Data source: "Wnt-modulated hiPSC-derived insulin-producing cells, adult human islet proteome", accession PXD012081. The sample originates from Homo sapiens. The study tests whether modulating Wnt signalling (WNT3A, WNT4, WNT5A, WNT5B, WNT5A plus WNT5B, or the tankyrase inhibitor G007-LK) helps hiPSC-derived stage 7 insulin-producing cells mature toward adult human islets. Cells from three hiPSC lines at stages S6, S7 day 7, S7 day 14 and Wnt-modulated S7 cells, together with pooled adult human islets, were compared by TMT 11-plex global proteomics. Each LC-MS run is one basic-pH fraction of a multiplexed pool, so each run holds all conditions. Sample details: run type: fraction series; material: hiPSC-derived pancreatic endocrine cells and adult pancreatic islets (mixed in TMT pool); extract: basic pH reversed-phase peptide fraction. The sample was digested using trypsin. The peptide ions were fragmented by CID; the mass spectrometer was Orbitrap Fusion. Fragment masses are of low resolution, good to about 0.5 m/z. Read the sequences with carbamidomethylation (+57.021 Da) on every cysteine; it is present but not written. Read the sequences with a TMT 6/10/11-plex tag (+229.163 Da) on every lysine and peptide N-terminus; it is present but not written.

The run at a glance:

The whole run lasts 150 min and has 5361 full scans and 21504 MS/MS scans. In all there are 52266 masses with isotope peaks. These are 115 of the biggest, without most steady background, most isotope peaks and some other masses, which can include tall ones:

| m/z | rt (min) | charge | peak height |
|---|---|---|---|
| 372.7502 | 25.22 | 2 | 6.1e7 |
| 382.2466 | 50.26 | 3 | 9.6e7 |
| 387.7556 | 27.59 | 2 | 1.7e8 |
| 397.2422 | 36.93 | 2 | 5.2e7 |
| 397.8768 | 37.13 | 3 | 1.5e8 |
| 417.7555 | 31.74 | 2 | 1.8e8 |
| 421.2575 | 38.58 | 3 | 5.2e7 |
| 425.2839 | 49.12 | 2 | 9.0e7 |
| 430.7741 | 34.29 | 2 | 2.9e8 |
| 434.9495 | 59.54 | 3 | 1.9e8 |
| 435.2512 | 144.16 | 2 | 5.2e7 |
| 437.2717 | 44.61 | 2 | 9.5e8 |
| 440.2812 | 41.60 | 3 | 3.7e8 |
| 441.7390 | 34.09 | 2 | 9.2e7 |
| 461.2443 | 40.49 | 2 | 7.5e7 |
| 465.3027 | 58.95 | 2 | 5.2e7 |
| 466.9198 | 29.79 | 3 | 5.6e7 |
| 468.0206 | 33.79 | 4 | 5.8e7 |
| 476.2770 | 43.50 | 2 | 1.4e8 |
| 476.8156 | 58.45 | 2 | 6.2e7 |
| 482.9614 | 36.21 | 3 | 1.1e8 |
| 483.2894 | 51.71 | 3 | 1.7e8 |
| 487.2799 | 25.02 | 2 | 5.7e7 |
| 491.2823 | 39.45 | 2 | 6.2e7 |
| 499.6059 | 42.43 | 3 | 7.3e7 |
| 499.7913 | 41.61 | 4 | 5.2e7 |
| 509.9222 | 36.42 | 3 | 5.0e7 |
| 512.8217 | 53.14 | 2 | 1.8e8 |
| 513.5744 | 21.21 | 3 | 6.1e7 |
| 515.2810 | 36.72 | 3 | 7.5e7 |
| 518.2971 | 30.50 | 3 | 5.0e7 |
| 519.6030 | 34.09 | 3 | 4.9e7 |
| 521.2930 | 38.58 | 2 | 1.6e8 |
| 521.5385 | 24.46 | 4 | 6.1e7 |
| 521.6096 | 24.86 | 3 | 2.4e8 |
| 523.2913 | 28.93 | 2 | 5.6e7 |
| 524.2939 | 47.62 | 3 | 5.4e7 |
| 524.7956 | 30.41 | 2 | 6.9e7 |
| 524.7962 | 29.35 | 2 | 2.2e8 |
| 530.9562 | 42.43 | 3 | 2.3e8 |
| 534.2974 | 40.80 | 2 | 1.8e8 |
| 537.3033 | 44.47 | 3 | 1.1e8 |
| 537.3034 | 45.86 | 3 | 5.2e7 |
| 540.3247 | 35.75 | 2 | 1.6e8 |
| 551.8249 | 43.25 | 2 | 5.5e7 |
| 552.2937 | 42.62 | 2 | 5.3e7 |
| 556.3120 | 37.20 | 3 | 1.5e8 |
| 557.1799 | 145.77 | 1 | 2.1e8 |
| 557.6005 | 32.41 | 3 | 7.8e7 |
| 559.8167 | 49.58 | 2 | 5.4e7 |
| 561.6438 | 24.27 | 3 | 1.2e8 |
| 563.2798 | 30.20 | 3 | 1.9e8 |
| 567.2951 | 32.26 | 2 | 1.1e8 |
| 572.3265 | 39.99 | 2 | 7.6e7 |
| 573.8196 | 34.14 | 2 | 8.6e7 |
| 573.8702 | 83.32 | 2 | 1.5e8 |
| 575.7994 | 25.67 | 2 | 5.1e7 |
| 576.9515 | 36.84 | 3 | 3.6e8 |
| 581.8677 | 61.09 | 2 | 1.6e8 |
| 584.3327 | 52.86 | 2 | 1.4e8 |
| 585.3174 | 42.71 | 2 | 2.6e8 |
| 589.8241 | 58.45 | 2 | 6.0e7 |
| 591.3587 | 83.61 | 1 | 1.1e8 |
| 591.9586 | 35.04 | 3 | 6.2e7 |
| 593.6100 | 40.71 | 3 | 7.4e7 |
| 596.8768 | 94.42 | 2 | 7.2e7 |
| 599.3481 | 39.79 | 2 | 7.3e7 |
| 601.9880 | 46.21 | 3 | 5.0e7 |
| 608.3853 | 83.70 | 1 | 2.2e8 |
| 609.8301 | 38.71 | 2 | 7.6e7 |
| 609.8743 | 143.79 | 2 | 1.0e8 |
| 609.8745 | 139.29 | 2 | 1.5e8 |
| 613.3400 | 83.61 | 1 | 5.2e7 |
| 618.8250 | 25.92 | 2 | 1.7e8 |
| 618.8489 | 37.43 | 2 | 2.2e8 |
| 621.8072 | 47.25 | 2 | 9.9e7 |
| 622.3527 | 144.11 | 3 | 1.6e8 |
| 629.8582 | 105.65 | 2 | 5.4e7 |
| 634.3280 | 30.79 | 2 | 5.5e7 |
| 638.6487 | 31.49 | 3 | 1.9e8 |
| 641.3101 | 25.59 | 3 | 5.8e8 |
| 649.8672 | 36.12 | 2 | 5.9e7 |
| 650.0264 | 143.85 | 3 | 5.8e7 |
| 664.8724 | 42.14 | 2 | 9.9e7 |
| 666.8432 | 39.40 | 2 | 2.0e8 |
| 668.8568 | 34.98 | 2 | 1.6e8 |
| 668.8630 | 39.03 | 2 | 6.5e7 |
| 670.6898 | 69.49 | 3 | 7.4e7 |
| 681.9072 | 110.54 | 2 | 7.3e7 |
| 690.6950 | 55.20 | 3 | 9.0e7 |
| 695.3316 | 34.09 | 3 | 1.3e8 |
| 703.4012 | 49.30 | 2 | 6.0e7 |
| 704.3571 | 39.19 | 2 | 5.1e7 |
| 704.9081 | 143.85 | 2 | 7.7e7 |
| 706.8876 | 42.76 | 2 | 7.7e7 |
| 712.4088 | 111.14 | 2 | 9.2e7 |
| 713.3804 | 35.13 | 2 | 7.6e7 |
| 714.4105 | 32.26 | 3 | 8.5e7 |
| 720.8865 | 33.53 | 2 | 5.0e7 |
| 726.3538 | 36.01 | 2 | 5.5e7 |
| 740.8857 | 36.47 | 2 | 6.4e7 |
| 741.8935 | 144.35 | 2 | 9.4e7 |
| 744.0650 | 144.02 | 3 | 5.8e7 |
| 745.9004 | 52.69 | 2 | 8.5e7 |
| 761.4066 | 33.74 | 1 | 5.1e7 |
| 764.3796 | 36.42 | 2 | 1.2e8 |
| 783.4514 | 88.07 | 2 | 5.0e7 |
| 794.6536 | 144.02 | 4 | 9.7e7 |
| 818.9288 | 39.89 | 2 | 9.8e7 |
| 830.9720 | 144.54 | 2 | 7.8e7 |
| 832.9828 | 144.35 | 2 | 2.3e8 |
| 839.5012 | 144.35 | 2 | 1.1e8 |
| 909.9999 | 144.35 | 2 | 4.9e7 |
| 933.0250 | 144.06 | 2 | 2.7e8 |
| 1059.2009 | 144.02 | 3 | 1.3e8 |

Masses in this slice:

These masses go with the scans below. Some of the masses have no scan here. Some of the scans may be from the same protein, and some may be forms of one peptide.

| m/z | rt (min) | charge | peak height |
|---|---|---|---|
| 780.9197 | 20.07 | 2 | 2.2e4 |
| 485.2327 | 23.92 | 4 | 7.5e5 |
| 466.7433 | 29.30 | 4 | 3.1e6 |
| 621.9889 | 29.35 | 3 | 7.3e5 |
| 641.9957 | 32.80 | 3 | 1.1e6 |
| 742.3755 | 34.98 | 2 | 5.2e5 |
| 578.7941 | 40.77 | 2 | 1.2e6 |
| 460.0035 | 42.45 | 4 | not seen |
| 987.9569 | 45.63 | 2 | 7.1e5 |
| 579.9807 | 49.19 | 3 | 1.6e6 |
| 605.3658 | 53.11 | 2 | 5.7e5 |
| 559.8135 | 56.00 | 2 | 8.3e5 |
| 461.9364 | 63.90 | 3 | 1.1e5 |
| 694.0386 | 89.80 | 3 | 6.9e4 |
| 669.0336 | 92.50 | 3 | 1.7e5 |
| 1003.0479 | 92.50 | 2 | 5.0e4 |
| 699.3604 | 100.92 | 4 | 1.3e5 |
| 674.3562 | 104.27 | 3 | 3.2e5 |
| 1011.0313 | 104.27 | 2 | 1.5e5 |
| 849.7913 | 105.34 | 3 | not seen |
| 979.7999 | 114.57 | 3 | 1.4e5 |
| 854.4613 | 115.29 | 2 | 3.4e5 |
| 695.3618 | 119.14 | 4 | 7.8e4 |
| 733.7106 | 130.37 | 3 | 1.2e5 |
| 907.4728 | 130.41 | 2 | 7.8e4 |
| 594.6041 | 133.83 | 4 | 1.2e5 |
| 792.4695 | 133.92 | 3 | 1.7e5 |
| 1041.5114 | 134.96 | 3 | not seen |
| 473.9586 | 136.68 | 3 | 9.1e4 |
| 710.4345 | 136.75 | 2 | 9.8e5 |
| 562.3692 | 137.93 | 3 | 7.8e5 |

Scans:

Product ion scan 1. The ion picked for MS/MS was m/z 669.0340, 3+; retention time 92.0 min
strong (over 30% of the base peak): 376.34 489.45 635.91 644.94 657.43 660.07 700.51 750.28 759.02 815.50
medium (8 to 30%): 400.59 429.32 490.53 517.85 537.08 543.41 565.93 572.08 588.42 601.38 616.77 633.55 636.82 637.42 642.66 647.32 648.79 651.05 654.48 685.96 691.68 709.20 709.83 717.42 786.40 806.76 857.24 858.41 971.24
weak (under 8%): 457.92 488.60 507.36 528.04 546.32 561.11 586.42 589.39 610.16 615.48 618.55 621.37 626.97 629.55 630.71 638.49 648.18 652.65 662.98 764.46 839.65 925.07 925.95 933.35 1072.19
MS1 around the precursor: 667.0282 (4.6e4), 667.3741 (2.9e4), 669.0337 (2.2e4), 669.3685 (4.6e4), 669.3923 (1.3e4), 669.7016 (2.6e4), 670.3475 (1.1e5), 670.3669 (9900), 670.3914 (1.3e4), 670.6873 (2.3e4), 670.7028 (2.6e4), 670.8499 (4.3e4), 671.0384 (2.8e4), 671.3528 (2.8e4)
Annotation: 376.34: y1; 489.45: y2; 490.53: y2 13C; 517.85: y7++; 537.08: b8++; 543.41: b3; 565.93: y8-H2O++; 588.42: y3; 589.39: y3 13C; 635.91: b10-H2O++; 644.94: b10++; 700.51: b11-H2O++ or y4-NH3; 709.20: b11++; 717.42: y4; 759.02: b12++; 786.40: b5; 815.50: b13++
ID: EALENANTN(deam)TEVLK (fairly high); EALENAN(deam)TNTEVLK (very low)

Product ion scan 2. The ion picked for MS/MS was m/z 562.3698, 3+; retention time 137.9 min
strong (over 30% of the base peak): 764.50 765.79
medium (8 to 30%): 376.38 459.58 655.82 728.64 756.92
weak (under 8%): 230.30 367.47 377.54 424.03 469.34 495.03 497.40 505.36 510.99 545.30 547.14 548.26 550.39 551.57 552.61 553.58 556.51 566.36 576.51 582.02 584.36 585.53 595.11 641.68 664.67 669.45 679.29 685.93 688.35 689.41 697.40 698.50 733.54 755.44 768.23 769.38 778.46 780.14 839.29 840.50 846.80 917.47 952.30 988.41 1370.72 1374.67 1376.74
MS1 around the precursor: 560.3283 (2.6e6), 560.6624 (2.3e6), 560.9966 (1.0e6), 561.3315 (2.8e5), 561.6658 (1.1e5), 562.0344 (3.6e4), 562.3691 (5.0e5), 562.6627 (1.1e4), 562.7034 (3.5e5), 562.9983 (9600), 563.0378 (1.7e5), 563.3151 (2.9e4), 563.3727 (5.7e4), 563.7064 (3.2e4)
Annotation: 367.47: y2++; 376.38: y1; 377.54: y1 13C; 424.03: y3++; 459.58: y4++; 556.51: parent-H2O+++; 655.82: b7++; 733.54: y2; 839.29: b5; 846.80: y3; 917.47: y4
ID: VYIYALKK (fairly high)

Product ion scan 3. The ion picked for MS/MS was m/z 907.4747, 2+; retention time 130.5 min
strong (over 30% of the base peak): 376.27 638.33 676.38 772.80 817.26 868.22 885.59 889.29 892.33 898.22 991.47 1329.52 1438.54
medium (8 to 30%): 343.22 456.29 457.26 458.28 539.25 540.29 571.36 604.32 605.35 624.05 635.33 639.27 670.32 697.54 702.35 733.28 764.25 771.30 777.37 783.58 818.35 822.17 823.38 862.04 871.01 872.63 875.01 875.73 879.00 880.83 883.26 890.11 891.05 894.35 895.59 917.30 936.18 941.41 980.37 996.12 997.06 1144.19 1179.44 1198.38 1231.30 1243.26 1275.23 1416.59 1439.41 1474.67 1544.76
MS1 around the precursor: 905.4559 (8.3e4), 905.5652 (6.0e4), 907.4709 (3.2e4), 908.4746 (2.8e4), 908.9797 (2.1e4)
Annotation: 343.22: b1; 376.27: y1; 571.36: b3; 635.33: y4; 670.32: b4; 733.28: y5-NH3; 898.22: parent-H2O++; 1144.19: y8; 1179.44: b8; 1243.26: y9; 1438.54: b11; 1439.41: b11 13C
ID: LEVVSFCDSGDK (fairly high)

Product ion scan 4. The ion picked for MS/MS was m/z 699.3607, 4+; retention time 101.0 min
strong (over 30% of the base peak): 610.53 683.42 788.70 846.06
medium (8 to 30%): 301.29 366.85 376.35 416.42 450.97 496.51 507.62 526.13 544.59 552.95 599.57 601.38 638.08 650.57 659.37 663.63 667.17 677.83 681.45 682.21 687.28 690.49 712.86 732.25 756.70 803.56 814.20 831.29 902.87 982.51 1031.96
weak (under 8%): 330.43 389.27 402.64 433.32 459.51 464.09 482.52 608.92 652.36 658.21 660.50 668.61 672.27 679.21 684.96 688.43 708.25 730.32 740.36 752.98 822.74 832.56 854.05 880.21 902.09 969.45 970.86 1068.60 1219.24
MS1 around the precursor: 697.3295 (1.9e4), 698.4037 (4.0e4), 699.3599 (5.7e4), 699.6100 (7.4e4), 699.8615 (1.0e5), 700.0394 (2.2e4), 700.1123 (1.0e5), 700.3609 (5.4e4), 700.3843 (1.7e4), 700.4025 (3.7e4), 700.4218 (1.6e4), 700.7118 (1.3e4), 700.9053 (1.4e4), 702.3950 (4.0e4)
Annotation: 301.29: b1 or b3++; 330.43: y4++; 366.85: b4++; 376.35: y1; 416.42: b5++; 433.32: y2; 464.09: b2; 496.51: b6++; 526.13: y10+++; 544.59: y6++; 552.95: b7++; 601.38: b3; 608.92: y7++; 610.53: b8++; 659.37: y4; 660.50: y4 13C; 712.86: b14+++; 730.32: y5; 732.25: b4; 788.70: y10++; 831.29: b5; 846.06: y11++; 902.87: y12++; 982.51: y13++; 1031.96: y14++; 1068.60: b14++
ID: AYHMVCLDPDM(ox)EKAPEGK (high)

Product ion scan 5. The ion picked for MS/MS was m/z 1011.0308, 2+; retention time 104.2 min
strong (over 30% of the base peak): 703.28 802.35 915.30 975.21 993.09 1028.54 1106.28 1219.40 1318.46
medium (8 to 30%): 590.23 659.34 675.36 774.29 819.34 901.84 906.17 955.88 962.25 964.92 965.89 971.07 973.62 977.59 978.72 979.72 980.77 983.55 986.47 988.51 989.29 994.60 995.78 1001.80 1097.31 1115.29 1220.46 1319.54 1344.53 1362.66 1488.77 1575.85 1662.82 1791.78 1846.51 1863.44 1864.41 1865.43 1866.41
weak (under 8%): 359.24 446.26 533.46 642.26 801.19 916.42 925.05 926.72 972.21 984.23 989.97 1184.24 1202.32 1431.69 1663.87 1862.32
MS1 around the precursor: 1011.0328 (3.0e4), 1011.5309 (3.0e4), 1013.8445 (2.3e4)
Annotation: 359.24: b1; 446.26: b2; 590.23: b4; 642.26: y6-NH3; 659.34: y6; 675.36: a5; 703.28: b5; 774.29: a6; 801.19: y7-H2O; 802.35: b6; 819.34: y7; 906.17: y8; 915.30: b7; 916.42: b7 13C; 993.09: y9; 1001.80: parent-H2O++; 1028.54: b8; 1106.28: y10; 1115.29: b9; 1219.40: y11; 1220.46: y11 13C; 1318.46: y12; 1319.54: y12 13C; 1344.53: b11-H2O; 1362.66: b11; 1488.77: y14; 1575.85: y15; 1662.82: y16; 1663.87: y16 13C
ID: ESSGLVLLSSCPQTASR (high)

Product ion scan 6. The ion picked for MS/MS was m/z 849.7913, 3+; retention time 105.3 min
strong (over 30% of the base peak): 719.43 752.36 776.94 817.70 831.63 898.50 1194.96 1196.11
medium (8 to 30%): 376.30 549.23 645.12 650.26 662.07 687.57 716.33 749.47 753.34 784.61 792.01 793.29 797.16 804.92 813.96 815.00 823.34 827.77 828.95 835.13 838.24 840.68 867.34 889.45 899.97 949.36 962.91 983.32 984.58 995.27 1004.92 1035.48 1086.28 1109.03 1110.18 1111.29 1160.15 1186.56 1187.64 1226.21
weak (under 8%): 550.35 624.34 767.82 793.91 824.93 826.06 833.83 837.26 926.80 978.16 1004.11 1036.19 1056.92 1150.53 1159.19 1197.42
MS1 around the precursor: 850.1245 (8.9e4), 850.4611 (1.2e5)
Annotation: 624.34: y3; 650.26: b4; 662.07: b8++; 719.43: b9++; 752.36: y5; 753.34: y5 13C; 767.82: b10-H2O++; 776.94: b10++; 792.01: y10++; 840.68: b11++; 867.34: y6; 889.45: b12-H2O++; 898.50: b12++; 899.97: y12++; 926.80: b13++; 949.36: y13++; 995.27: y7; 1035.48: y15++; 1036.19: b15++; 1086.28: b16++; 1109.03: y16++
ID: TFTAVSEKDDQDGAFTK (high)

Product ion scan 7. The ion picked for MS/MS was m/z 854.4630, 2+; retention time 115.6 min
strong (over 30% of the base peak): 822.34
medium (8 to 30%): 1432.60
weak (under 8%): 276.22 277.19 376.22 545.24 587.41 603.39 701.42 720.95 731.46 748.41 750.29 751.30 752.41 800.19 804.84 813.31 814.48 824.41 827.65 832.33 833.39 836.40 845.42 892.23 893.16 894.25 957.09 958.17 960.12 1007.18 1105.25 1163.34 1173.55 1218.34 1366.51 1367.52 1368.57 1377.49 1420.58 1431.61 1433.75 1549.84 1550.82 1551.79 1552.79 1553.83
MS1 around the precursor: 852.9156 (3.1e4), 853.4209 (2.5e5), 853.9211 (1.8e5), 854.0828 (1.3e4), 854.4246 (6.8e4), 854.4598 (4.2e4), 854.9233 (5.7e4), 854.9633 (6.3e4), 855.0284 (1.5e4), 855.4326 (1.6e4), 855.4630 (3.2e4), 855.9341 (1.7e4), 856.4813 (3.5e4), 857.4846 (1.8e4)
Annotation: no assignments
ID: no peptide assigned

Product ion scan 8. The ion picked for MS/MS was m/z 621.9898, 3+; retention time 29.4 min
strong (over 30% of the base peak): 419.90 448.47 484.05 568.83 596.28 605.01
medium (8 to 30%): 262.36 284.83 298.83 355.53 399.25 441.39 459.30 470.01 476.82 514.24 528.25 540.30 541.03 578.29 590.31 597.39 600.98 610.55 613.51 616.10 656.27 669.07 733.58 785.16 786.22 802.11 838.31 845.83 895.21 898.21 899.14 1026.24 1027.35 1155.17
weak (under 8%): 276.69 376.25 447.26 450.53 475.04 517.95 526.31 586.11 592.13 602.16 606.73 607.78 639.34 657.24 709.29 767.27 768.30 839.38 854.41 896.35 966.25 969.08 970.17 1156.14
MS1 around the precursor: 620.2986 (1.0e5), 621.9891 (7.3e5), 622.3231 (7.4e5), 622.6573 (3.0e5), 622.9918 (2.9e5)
Annotation: 298.83: b3++; 399.25: y3; 419.90: b5++; 448.47: b6++; 459.30: b2; 484.05: b7++; 514.24: y9++; 528.25: y4; 540.30: b8++; 578.29: y10++; 596.28: b3; 597.39: b3 13C; 605.01: b9++; 616.10: parent-H2O+++; 656.27: y5; 657.24: y5 13C; 669.07: b10++; 709.29: b4; 733.58: b11++; 767.27: y6-H2O; 768.30: y6-NH3; 785.16: y6; 786.22: y6 13C; 802.11: b12++; 838.31: b5; 839.38: b5 13C; 845.83: b13++; 895.21: b6; 896.35: b6 13C; 898.21: y7; 899.14: y7 13C; 966.25: b7; 1026.24: y9
ID: QTHLEGALEQEHSR (high)

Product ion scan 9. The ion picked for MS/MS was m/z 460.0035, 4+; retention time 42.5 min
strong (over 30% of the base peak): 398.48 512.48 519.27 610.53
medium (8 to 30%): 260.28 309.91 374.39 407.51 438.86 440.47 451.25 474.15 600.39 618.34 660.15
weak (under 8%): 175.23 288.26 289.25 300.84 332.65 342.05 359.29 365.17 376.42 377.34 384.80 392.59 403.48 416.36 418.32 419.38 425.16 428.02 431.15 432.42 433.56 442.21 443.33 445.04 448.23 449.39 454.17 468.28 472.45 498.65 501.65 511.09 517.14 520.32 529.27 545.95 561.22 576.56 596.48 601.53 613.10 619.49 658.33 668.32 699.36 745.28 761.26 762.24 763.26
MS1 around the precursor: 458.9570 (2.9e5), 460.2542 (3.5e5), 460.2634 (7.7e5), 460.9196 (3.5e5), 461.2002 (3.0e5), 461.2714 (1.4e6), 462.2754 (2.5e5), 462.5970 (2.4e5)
Annotation: 260.28: y4++; 289.25: y2; 309.91: y5++; 374.39: b8+++; 407.51: b9+++ or y7++; 418.32: y3; 419.38: y3 13C; 432.42: b2; 438.86: b6++; 440.47: b10+++; 474.15: b11+++; 512.48: b7++; 519.27: y4; 520.32: y4 13C; 600.39: y5-H2O; 601.53: y5-H2O 13C; 610.53: b9++; 618.34: y5; 619.49: y5 13C; 660.15: b10++; 668.32: b4
ID: TTVHHAFPVVTENR (high)

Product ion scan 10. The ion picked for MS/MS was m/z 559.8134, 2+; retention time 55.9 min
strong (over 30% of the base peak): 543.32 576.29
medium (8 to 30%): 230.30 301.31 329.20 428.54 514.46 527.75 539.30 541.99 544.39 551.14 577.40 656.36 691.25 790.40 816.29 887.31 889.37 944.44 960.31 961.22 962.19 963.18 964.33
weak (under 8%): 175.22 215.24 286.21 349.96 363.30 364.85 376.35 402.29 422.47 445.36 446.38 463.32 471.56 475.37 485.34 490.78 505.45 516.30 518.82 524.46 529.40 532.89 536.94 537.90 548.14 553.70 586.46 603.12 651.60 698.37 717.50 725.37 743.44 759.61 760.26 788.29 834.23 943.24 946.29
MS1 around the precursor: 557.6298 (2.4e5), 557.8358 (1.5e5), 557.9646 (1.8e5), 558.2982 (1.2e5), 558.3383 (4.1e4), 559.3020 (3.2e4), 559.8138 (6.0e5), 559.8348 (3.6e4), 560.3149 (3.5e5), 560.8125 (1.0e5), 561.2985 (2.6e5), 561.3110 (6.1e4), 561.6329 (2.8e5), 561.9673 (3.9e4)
Annotation: 175.22: y1; 301.31: a1; 329.20: b1; 543.32: b3; 544.39: b3 13C; 576.29: y5; 577.40: y5 13C; 656.36: b4; 691.25: y6; 790.40: y7; 816.29: b5; 887.31: b6; 944.44: b7
ID: VVDLCAGR (high)

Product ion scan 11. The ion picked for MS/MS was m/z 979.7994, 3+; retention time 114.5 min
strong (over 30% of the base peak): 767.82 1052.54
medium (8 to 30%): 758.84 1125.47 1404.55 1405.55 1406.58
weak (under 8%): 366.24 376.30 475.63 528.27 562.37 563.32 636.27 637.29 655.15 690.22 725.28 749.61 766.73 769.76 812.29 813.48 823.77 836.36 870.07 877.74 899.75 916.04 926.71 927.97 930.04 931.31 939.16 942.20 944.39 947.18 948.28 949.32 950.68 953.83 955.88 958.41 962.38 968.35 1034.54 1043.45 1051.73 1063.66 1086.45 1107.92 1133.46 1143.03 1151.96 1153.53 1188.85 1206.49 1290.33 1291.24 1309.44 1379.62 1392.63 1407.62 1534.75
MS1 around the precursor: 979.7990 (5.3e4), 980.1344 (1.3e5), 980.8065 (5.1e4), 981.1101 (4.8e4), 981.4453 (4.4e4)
Annotation: 376.30: y1; 562.37: y2; 636.27: b3; 637.29: b3 13C; 725.28: y3; 758.84: y12-NH3++ or y12-H2O++; 767.82: y12++; 812.29: y4; 962.38: y16++; 1034.54: y18++; 1063.66: b19++; 1125.47: b9-NH3; 1151.96: y20++; 1379.62: y10; 1404.55: b11
ID: QYDAYGSAGFDPGASGSQHSYWK (high)

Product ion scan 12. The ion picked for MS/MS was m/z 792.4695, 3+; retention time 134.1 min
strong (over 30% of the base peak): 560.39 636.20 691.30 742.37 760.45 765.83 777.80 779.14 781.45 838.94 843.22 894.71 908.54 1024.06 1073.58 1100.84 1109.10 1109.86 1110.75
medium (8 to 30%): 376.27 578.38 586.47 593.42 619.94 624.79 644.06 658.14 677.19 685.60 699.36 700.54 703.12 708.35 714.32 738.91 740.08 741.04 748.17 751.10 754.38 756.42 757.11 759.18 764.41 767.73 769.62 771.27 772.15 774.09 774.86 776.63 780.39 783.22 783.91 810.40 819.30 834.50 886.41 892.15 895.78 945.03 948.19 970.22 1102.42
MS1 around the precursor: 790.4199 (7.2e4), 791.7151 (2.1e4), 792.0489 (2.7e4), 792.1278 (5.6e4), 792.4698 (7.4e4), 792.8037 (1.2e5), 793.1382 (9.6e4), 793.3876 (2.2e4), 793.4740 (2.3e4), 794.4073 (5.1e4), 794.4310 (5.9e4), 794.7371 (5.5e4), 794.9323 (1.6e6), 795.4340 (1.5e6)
Annotation: 376.27: y1; 560.39: y3; 586.47: b4; 691.30: y4; 699.36: b5; 714.32: b10++; 756.42: b6; 779.14: b11++; 810.40: y10++; 819.30: y5; 838.94: y11++; 843.22: b12++; 908.54: b13++; 945.03: y13++; 948.19: b14-H2O++ or y6; 1024.06: y15++
ID: VGTVIGSNKLEQMPSK (high)

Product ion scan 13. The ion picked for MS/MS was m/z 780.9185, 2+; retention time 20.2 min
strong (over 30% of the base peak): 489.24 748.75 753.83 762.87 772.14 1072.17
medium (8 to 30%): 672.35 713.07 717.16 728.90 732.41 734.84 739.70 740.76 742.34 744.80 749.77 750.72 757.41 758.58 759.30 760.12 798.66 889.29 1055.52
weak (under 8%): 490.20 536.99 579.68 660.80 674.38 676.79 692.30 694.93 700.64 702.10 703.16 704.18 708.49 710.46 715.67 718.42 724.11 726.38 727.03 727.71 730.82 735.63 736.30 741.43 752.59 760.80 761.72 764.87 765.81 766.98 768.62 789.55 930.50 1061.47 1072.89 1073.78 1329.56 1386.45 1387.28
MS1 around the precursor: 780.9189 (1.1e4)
Annotation: 489.24: y4; 490.20: y4 13C; 672.35: b4; 757.41: a5; 759.30: y7-NH3; 760.12: y7-NH3 13C; 772.14: parent-H2O++; 889.29: y8; 1055.52: b8-NH3; 1061.47: y10; 1072.17: b8; 1386.45: b11; 1387.28: b11 13C
ID: NRGDLTADSVQR (fairly high)

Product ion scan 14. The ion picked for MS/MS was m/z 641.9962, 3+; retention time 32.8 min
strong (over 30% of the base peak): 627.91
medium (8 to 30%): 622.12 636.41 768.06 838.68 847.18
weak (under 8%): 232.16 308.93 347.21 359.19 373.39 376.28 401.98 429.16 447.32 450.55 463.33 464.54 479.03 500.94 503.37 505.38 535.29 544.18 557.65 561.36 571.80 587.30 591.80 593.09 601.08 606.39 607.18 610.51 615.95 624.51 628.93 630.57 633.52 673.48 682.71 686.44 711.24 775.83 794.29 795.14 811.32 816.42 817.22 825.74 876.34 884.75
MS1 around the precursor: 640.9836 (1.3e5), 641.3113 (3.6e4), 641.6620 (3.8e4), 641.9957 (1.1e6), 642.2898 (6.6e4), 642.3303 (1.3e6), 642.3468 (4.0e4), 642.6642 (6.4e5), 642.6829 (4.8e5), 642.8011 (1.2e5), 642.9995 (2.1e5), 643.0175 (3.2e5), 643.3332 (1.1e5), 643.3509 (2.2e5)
Annotation: 232.16: y2; 347.21: y3; 373.39: b4++; 500.94: b7++; 557.65: b8++; 601.08: b9++; 636.41: parent-H2O+++; 682.71: b10++; 847.18: b13++
ID: RTEEGPTLSYGR(cit)DGR (fairly high)

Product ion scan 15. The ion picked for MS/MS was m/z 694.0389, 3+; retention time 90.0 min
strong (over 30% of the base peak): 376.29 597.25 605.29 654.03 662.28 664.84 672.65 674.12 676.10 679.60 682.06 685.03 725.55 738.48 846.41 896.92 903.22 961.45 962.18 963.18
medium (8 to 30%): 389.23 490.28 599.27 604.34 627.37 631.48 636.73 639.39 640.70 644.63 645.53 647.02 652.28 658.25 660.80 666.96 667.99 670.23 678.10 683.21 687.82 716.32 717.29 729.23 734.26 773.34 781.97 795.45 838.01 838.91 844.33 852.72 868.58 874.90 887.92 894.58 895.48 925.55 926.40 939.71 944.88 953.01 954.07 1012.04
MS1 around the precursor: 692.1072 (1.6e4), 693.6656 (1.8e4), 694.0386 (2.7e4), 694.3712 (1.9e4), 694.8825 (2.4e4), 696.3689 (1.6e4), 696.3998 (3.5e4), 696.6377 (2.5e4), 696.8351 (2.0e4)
Annotation: 389.23: y3; 490.28: b2; 605.29: b3; 631.48: y5; 660.80: b7++; 674.12: y9++; 716.32: b4-H2O or b8-H2O++; 725.55: b8++; 734.26: b4; 738.48: y10++; 781.97: b9++; 846.41: b10++; 896.92: b11++
ID: MEDETQKELETLR (high)

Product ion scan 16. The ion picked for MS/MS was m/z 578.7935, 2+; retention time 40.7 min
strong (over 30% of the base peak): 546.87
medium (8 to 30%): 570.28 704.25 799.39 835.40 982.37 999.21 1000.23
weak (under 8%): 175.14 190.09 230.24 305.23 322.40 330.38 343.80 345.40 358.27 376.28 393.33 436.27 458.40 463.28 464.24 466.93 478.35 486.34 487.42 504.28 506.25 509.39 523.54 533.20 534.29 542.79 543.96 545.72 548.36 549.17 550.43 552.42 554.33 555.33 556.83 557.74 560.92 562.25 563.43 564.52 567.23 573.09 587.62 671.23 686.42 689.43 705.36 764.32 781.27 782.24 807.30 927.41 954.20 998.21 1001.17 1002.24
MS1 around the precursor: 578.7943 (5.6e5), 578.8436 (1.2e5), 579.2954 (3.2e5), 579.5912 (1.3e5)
Annotation: 175.14: y1; 305.23: y2-NH3; 358.27: b1; 436.27: y3-NH3; 486.34: b2; 487.42: b2 13C; 555.33: b3-H2O; 567.23: y4-NH3; 573.09: b3; 671.23: y5; 704.25: b4; 705.36: b4 13C; 799.39: y6; 835.40: b5; 982.37: b6
ID: QQSMMFR (fairly high)

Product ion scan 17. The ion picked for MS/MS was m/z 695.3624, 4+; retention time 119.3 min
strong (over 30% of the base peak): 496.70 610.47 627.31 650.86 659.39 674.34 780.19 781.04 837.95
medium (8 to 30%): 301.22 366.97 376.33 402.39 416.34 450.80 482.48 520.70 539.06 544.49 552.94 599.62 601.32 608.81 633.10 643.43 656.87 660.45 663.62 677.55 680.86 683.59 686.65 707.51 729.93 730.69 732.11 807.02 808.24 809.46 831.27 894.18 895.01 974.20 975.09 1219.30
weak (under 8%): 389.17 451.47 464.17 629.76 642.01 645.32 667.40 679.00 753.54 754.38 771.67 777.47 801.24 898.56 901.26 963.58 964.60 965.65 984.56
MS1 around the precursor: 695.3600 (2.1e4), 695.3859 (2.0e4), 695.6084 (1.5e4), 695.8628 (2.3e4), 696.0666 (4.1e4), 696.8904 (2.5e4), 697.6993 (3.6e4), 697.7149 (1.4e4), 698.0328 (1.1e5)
Against scan 4, this peptide measures about 15.99 Da lighter. The peaks in common include that scan's b5, b6++, b7++, b8++, y1, y4, y6++ and y7++. Shifted by that mass, divided by the ion's charge: scan 4's y10+++ to 520.70, y11++ to 837.95.
Annotation: 301.22: b1 or b3++; 366.97: b4++; 376.33: y1; 416.34: b5++ or y2-NH3; 464.17: b2; 496.70: b6++; 520.70: y10+++; 544.49: y6++; 552.94: b7++; 601.32: b3; 608.81: y7++; 610.47: b8++; 659.39: y4; 660.45: y4 13C; 674.34: y8++; 707.51: b14+++ or b10-H2O++; 732.11: y9++ or b4; 780.19: y10++; 831.27: b5; 837.95: y11++
ID: AYHMVCLDPDMEKAPEGK (high)

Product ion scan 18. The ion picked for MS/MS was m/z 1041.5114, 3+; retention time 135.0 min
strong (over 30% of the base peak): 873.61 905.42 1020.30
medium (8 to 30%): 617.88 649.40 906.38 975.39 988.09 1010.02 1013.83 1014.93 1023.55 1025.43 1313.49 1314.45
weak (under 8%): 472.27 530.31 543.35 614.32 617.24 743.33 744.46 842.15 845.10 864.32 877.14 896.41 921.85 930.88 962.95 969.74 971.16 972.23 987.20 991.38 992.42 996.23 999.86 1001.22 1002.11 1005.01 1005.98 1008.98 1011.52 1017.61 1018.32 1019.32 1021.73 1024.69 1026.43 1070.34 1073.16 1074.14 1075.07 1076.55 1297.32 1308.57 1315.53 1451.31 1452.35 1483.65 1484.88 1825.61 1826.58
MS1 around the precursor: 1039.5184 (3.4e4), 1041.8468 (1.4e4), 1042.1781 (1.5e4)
Annotation: 472.27: b2; 530.31: y3; 543.35: b3; 614.32: b4; 649.40: y9++; 743.33: b5; 744.46: b5 13C; 842.15: b6; 905.42: y14++; 962.95: y15++; 1070.34: b8; 1076.55: y17++; 1313.49: b10; 1314.45: b10 13C; 1825.61: b15; 1826.58: b15 13C
ID: ELAAEVEVQDGPNEDGEMFM(ox)RPGK (low); ELAAEVEVQDGPNEDGEM(ox)FMRPGK (low)

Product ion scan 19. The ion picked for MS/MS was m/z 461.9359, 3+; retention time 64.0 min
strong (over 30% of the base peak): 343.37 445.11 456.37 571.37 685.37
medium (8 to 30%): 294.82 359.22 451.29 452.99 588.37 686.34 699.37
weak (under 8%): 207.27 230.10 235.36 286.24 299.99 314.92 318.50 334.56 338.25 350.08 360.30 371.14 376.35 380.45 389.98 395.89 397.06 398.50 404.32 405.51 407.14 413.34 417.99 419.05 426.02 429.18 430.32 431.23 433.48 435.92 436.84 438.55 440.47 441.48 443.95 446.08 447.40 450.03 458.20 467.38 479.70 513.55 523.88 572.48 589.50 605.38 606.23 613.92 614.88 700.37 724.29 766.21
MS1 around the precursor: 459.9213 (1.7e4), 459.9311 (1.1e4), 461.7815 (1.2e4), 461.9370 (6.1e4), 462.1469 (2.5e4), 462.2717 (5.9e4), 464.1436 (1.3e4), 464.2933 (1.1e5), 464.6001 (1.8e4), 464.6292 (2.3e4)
Annotation: 294.82: y4++; 338.25: y2; 343.37: y5++; 359.22: b1; 360.30: b1 13C; 430.32: a2; 451.29: y3; 467.38: b6++; 571.37: b3; 572.48: b3 13C; 588.37: y4; 589.50: y4 13C; 605.38: b8++; 685.37: y5; 686.34: y5 13C; 699.37: b4; 700.37: b4 13C
ID: EVLQPHLYR (high)

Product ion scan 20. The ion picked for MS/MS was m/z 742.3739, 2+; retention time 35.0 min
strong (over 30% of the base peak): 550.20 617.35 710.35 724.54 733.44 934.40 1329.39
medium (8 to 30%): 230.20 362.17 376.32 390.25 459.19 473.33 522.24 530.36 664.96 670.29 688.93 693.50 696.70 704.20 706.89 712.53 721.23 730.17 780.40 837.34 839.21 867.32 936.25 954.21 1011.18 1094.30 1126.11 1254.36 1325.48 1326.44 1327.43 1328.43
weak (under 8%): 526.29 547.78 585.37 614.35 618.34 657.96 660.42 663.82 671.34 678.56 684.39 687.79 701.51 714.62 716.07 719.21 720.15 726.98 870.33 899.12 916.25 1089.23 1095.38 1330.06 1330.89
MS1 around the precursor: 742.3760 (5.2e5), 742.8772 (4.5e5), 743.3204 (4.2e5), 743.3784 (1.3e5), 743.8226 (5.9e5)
Annotation: 362.17: a1; 376.32: y1; 390.25: b1; 473.33: y2; 522.24: a2; 530.36: y3; 547.78: y8++; 550.20: b2; 617.35: y4; 618.34: y4 13C; 704.20: b4; 733.44: parent-H2O++; 780.40: y5; 837.34: y6; 867.32: b5; 934.40: y7; 936.25: b6-H2O; 954.21: b6; 1011.18: b7; 1094.30: y8; 1095.38: y8 13C
ID: CCPGYSGPK (high)

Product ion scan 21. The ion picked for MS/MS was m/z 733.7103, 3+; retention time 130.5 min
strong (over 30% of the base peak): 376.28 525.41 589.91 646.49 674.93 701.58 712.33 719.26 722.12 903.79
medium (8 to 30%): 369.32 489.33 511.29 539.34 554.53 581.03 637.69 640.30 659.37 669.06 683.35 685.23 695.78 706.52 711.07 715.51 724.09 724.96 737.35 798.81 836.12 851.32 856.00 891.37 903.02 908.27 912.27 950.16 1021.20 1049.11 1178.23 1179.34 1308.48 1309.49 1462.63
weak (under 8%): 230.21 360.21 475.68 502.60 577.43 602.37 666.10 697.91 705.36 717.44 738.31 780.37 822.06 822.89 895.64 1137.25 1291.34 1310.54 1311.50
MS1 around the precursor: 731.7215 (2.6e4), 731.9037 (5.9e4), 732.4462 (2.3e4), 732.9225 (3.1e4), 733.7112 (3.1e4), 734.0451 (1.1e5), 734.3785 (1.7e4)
Annotation: 369.32: y4++; 376.28: y1; 475.68: b7++; 511.29: y7++; 525.41: b8++; 539.34: y2; 577.43: b3; 589.91: b9++; 640.30: y3; 646.49: b10++; 674.93: b11++; 705.36: b5; 737.35: y4; 738.31: y4 13C; 780.37: b13++; 822.06: b14-H2O++; 836.12: b6; 851.32: y5; 891.37: y6-NH3; 908.27: y6; 912.27: b15++; 950.16: b7; 1178.23: b9; 1179.34: b9 13C; 1291.34: b10; 1462.63: b12
ID: MTN(deam)GAMNVEIGNPTYK (fairly high)

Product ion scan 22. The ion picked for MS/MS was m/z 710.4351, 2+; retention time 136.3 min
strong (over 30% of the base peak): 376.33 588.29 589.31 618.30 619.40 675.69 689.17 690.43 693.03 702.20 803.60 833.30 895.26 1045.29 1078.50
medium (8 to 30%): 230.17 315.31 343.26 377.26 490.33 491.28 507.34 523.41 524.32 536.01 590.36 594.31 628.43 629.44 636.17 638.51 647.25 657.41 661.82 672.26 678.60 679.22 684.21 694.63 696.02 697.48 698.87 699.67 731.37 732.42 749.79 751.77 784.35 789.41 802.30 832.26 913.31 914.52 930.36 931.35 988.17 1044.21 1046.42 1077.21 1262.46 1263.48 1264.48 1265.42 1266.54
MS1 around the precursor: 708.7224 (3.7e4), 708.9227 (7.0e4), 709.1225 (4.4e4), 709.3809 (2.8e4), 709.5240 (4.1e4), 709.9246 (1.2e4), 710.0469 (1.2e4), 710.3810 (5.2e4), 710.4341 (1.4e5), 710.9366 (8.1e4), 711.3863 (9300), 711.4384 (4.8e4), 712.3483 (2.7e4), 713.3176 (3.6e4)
Annotation: 315.31: a1; 343.26: b1; 376.33: y1; 377.26: y1 13C; 490.33: b2; 588.29: y3; 618.30: b3; 672.26: y4-NH3; 689.17: y4; 702.20: parent-NH3++; 731.37: b4; 784.35: y5-H2O; 802.30: y5; 832.26: b5; 930.36: y6
ID: LFQITPDK (high)

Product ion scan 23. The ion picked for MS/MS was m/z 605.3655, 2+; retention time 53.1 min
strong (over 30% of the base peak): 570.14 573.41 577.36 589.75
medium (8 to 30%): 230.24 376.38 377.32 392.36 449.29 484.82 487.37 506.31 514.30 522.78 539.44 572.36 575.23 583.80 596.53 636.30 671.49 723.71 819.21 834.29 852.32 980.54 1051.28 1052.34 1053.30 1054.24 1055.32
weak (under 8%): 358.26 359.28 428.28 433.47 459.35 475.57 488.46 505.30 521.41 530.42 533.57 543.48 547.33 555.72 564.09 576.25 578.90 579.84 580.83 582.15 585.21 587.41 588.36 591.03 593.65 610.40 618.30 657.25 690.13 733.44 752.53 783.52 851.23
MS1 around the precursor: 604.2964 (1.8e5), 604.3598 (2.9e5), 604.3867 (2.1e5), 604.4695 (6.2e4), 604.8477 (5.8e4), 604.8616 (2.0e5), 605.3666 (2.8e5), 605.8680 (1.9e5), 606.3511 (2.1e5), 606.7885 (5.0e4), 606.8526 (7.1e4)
Annotation: 359.28: y1-NH3; 376.38: y1; 459.35: a3; 487.37: b3; 488.46: b3 13C; 521.41: y2-H2O; 539.44: y2; 596.53: parent-H2O++; 610.40: y3; 671.49: b5
ID: GAELAYK (fairly high)

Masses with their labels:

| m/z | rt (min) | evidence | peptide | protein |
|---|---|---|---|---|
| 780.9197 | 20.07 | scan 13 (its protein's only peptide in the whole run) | NRGDLTADSVQR | CAMLG (rests on one peptide) |
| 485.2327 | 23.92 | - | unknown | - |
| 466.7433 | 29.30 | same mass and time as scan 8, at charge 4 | QTHLEGALEQEHSR | MMRN1 |
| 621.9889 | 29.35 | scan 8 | QTHLEGALEQEHSR | MMRN1 |
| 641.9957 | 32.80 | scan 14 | RTEEGPTLSYGR(cit)DGR | MATR3 |
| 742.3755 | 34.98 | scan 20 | CCPGYSGPK | MMRN1 |
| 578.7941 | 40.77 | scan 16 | QQSMMFR | - |
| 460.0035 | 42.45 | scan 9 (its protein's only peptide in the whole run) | TTVHHAFPVVTENR | CLCN6 (rests on one peptide) |
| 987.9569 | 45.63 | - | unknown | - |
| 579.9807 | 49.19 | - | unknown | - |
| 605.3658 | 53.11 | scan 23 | GAELAYK | ANO8 |
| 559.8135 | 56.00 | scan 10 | VVDLCAGR | FBXO38 |
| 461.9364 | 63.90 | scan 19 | EVLQPHLYR | ANO8 |
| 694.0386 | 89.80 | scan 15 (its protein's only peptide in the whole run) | MEDETQKELETLR | PITPNB (rests on one peptide) |
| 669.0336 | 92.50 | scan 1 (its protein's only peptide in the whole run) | EALENANTN(deam)TEVLK (site uncertain) | CHMP4B (rests on one peptide) |
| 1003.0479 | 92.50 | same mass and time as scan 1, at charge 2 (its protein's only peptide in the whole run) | EALENANTN(deam)TEVLK (site uncertain) | CHMP4B (rests on one peptide) |
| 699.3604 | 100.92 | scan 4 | AYHMVCLDPDM(ox)EKAPEGK | CHD4 |
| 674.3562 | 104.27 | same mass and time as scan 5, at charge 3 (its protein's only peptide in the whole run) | ESSGLVLLSSCPQTASR | RPUSD3 (rests on one peptide) |
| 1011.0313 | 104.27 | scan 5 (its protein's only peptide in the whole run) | ESSGLVLLSSCPQTASR | RPUSD3 (rests on one peptide) |
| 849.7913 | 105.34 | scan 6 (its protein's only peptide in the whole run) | TFTAVSEKDDQDGAFTK | BLMH (rests on one peptide) |
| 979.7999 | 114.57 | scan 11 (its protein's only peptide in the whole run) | QYDAYGSAGFDPGASGSQHSYWK | DNAJA3 (rests on one peptide) |
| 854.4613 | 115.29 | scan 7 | unknown | - |
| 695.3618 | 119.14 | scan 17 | AYHMVCLDPDMEKAPEGK | CHD4 |
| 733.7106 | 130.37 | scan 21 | MTN(deam)GAMNVEIGNPTYK | LRP1 |
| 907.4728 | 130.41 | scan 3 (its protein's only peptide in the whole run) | LEVVSFCDSGDK | ATAD2B (rests on one peptide) |
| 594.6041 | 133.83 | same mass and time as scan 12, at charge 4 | VGTVIGSNKLEQMPSK | PARP1 |
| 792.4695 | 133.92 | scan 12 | VGTVIGSNKLEQMPSK | PARP1 |
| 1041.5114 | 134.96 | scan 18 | ELAAEVEVQDGPNEDGEMFM(ox)RPGK (site uncertain) | CYC1 |
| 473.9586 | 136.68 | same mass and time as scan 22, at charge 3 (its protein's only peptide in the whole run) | LFQITPDK | UTP4 (rests on one peptide) |
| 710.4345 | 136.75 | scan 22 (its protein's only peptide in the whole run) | LFQITPDK | UTP4 (rests on one peptide) |
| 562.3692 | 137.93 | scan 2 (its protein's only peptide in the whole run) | VYIYALKK | EXT2 (rests on one peptide) |

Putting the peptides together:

- Scans 8 and 20: 2 peptides of Multimerin-1 (MMRN1, Q13201). These scans cover residues 271-279 and 485-498 of its 1228 residues.
- Scans 19 and 23: 2 peptides of Anoctamin-8 (ANO8, Q9HCE9). These scans cover residues 306-312 and 485-493 of its 1232 residues.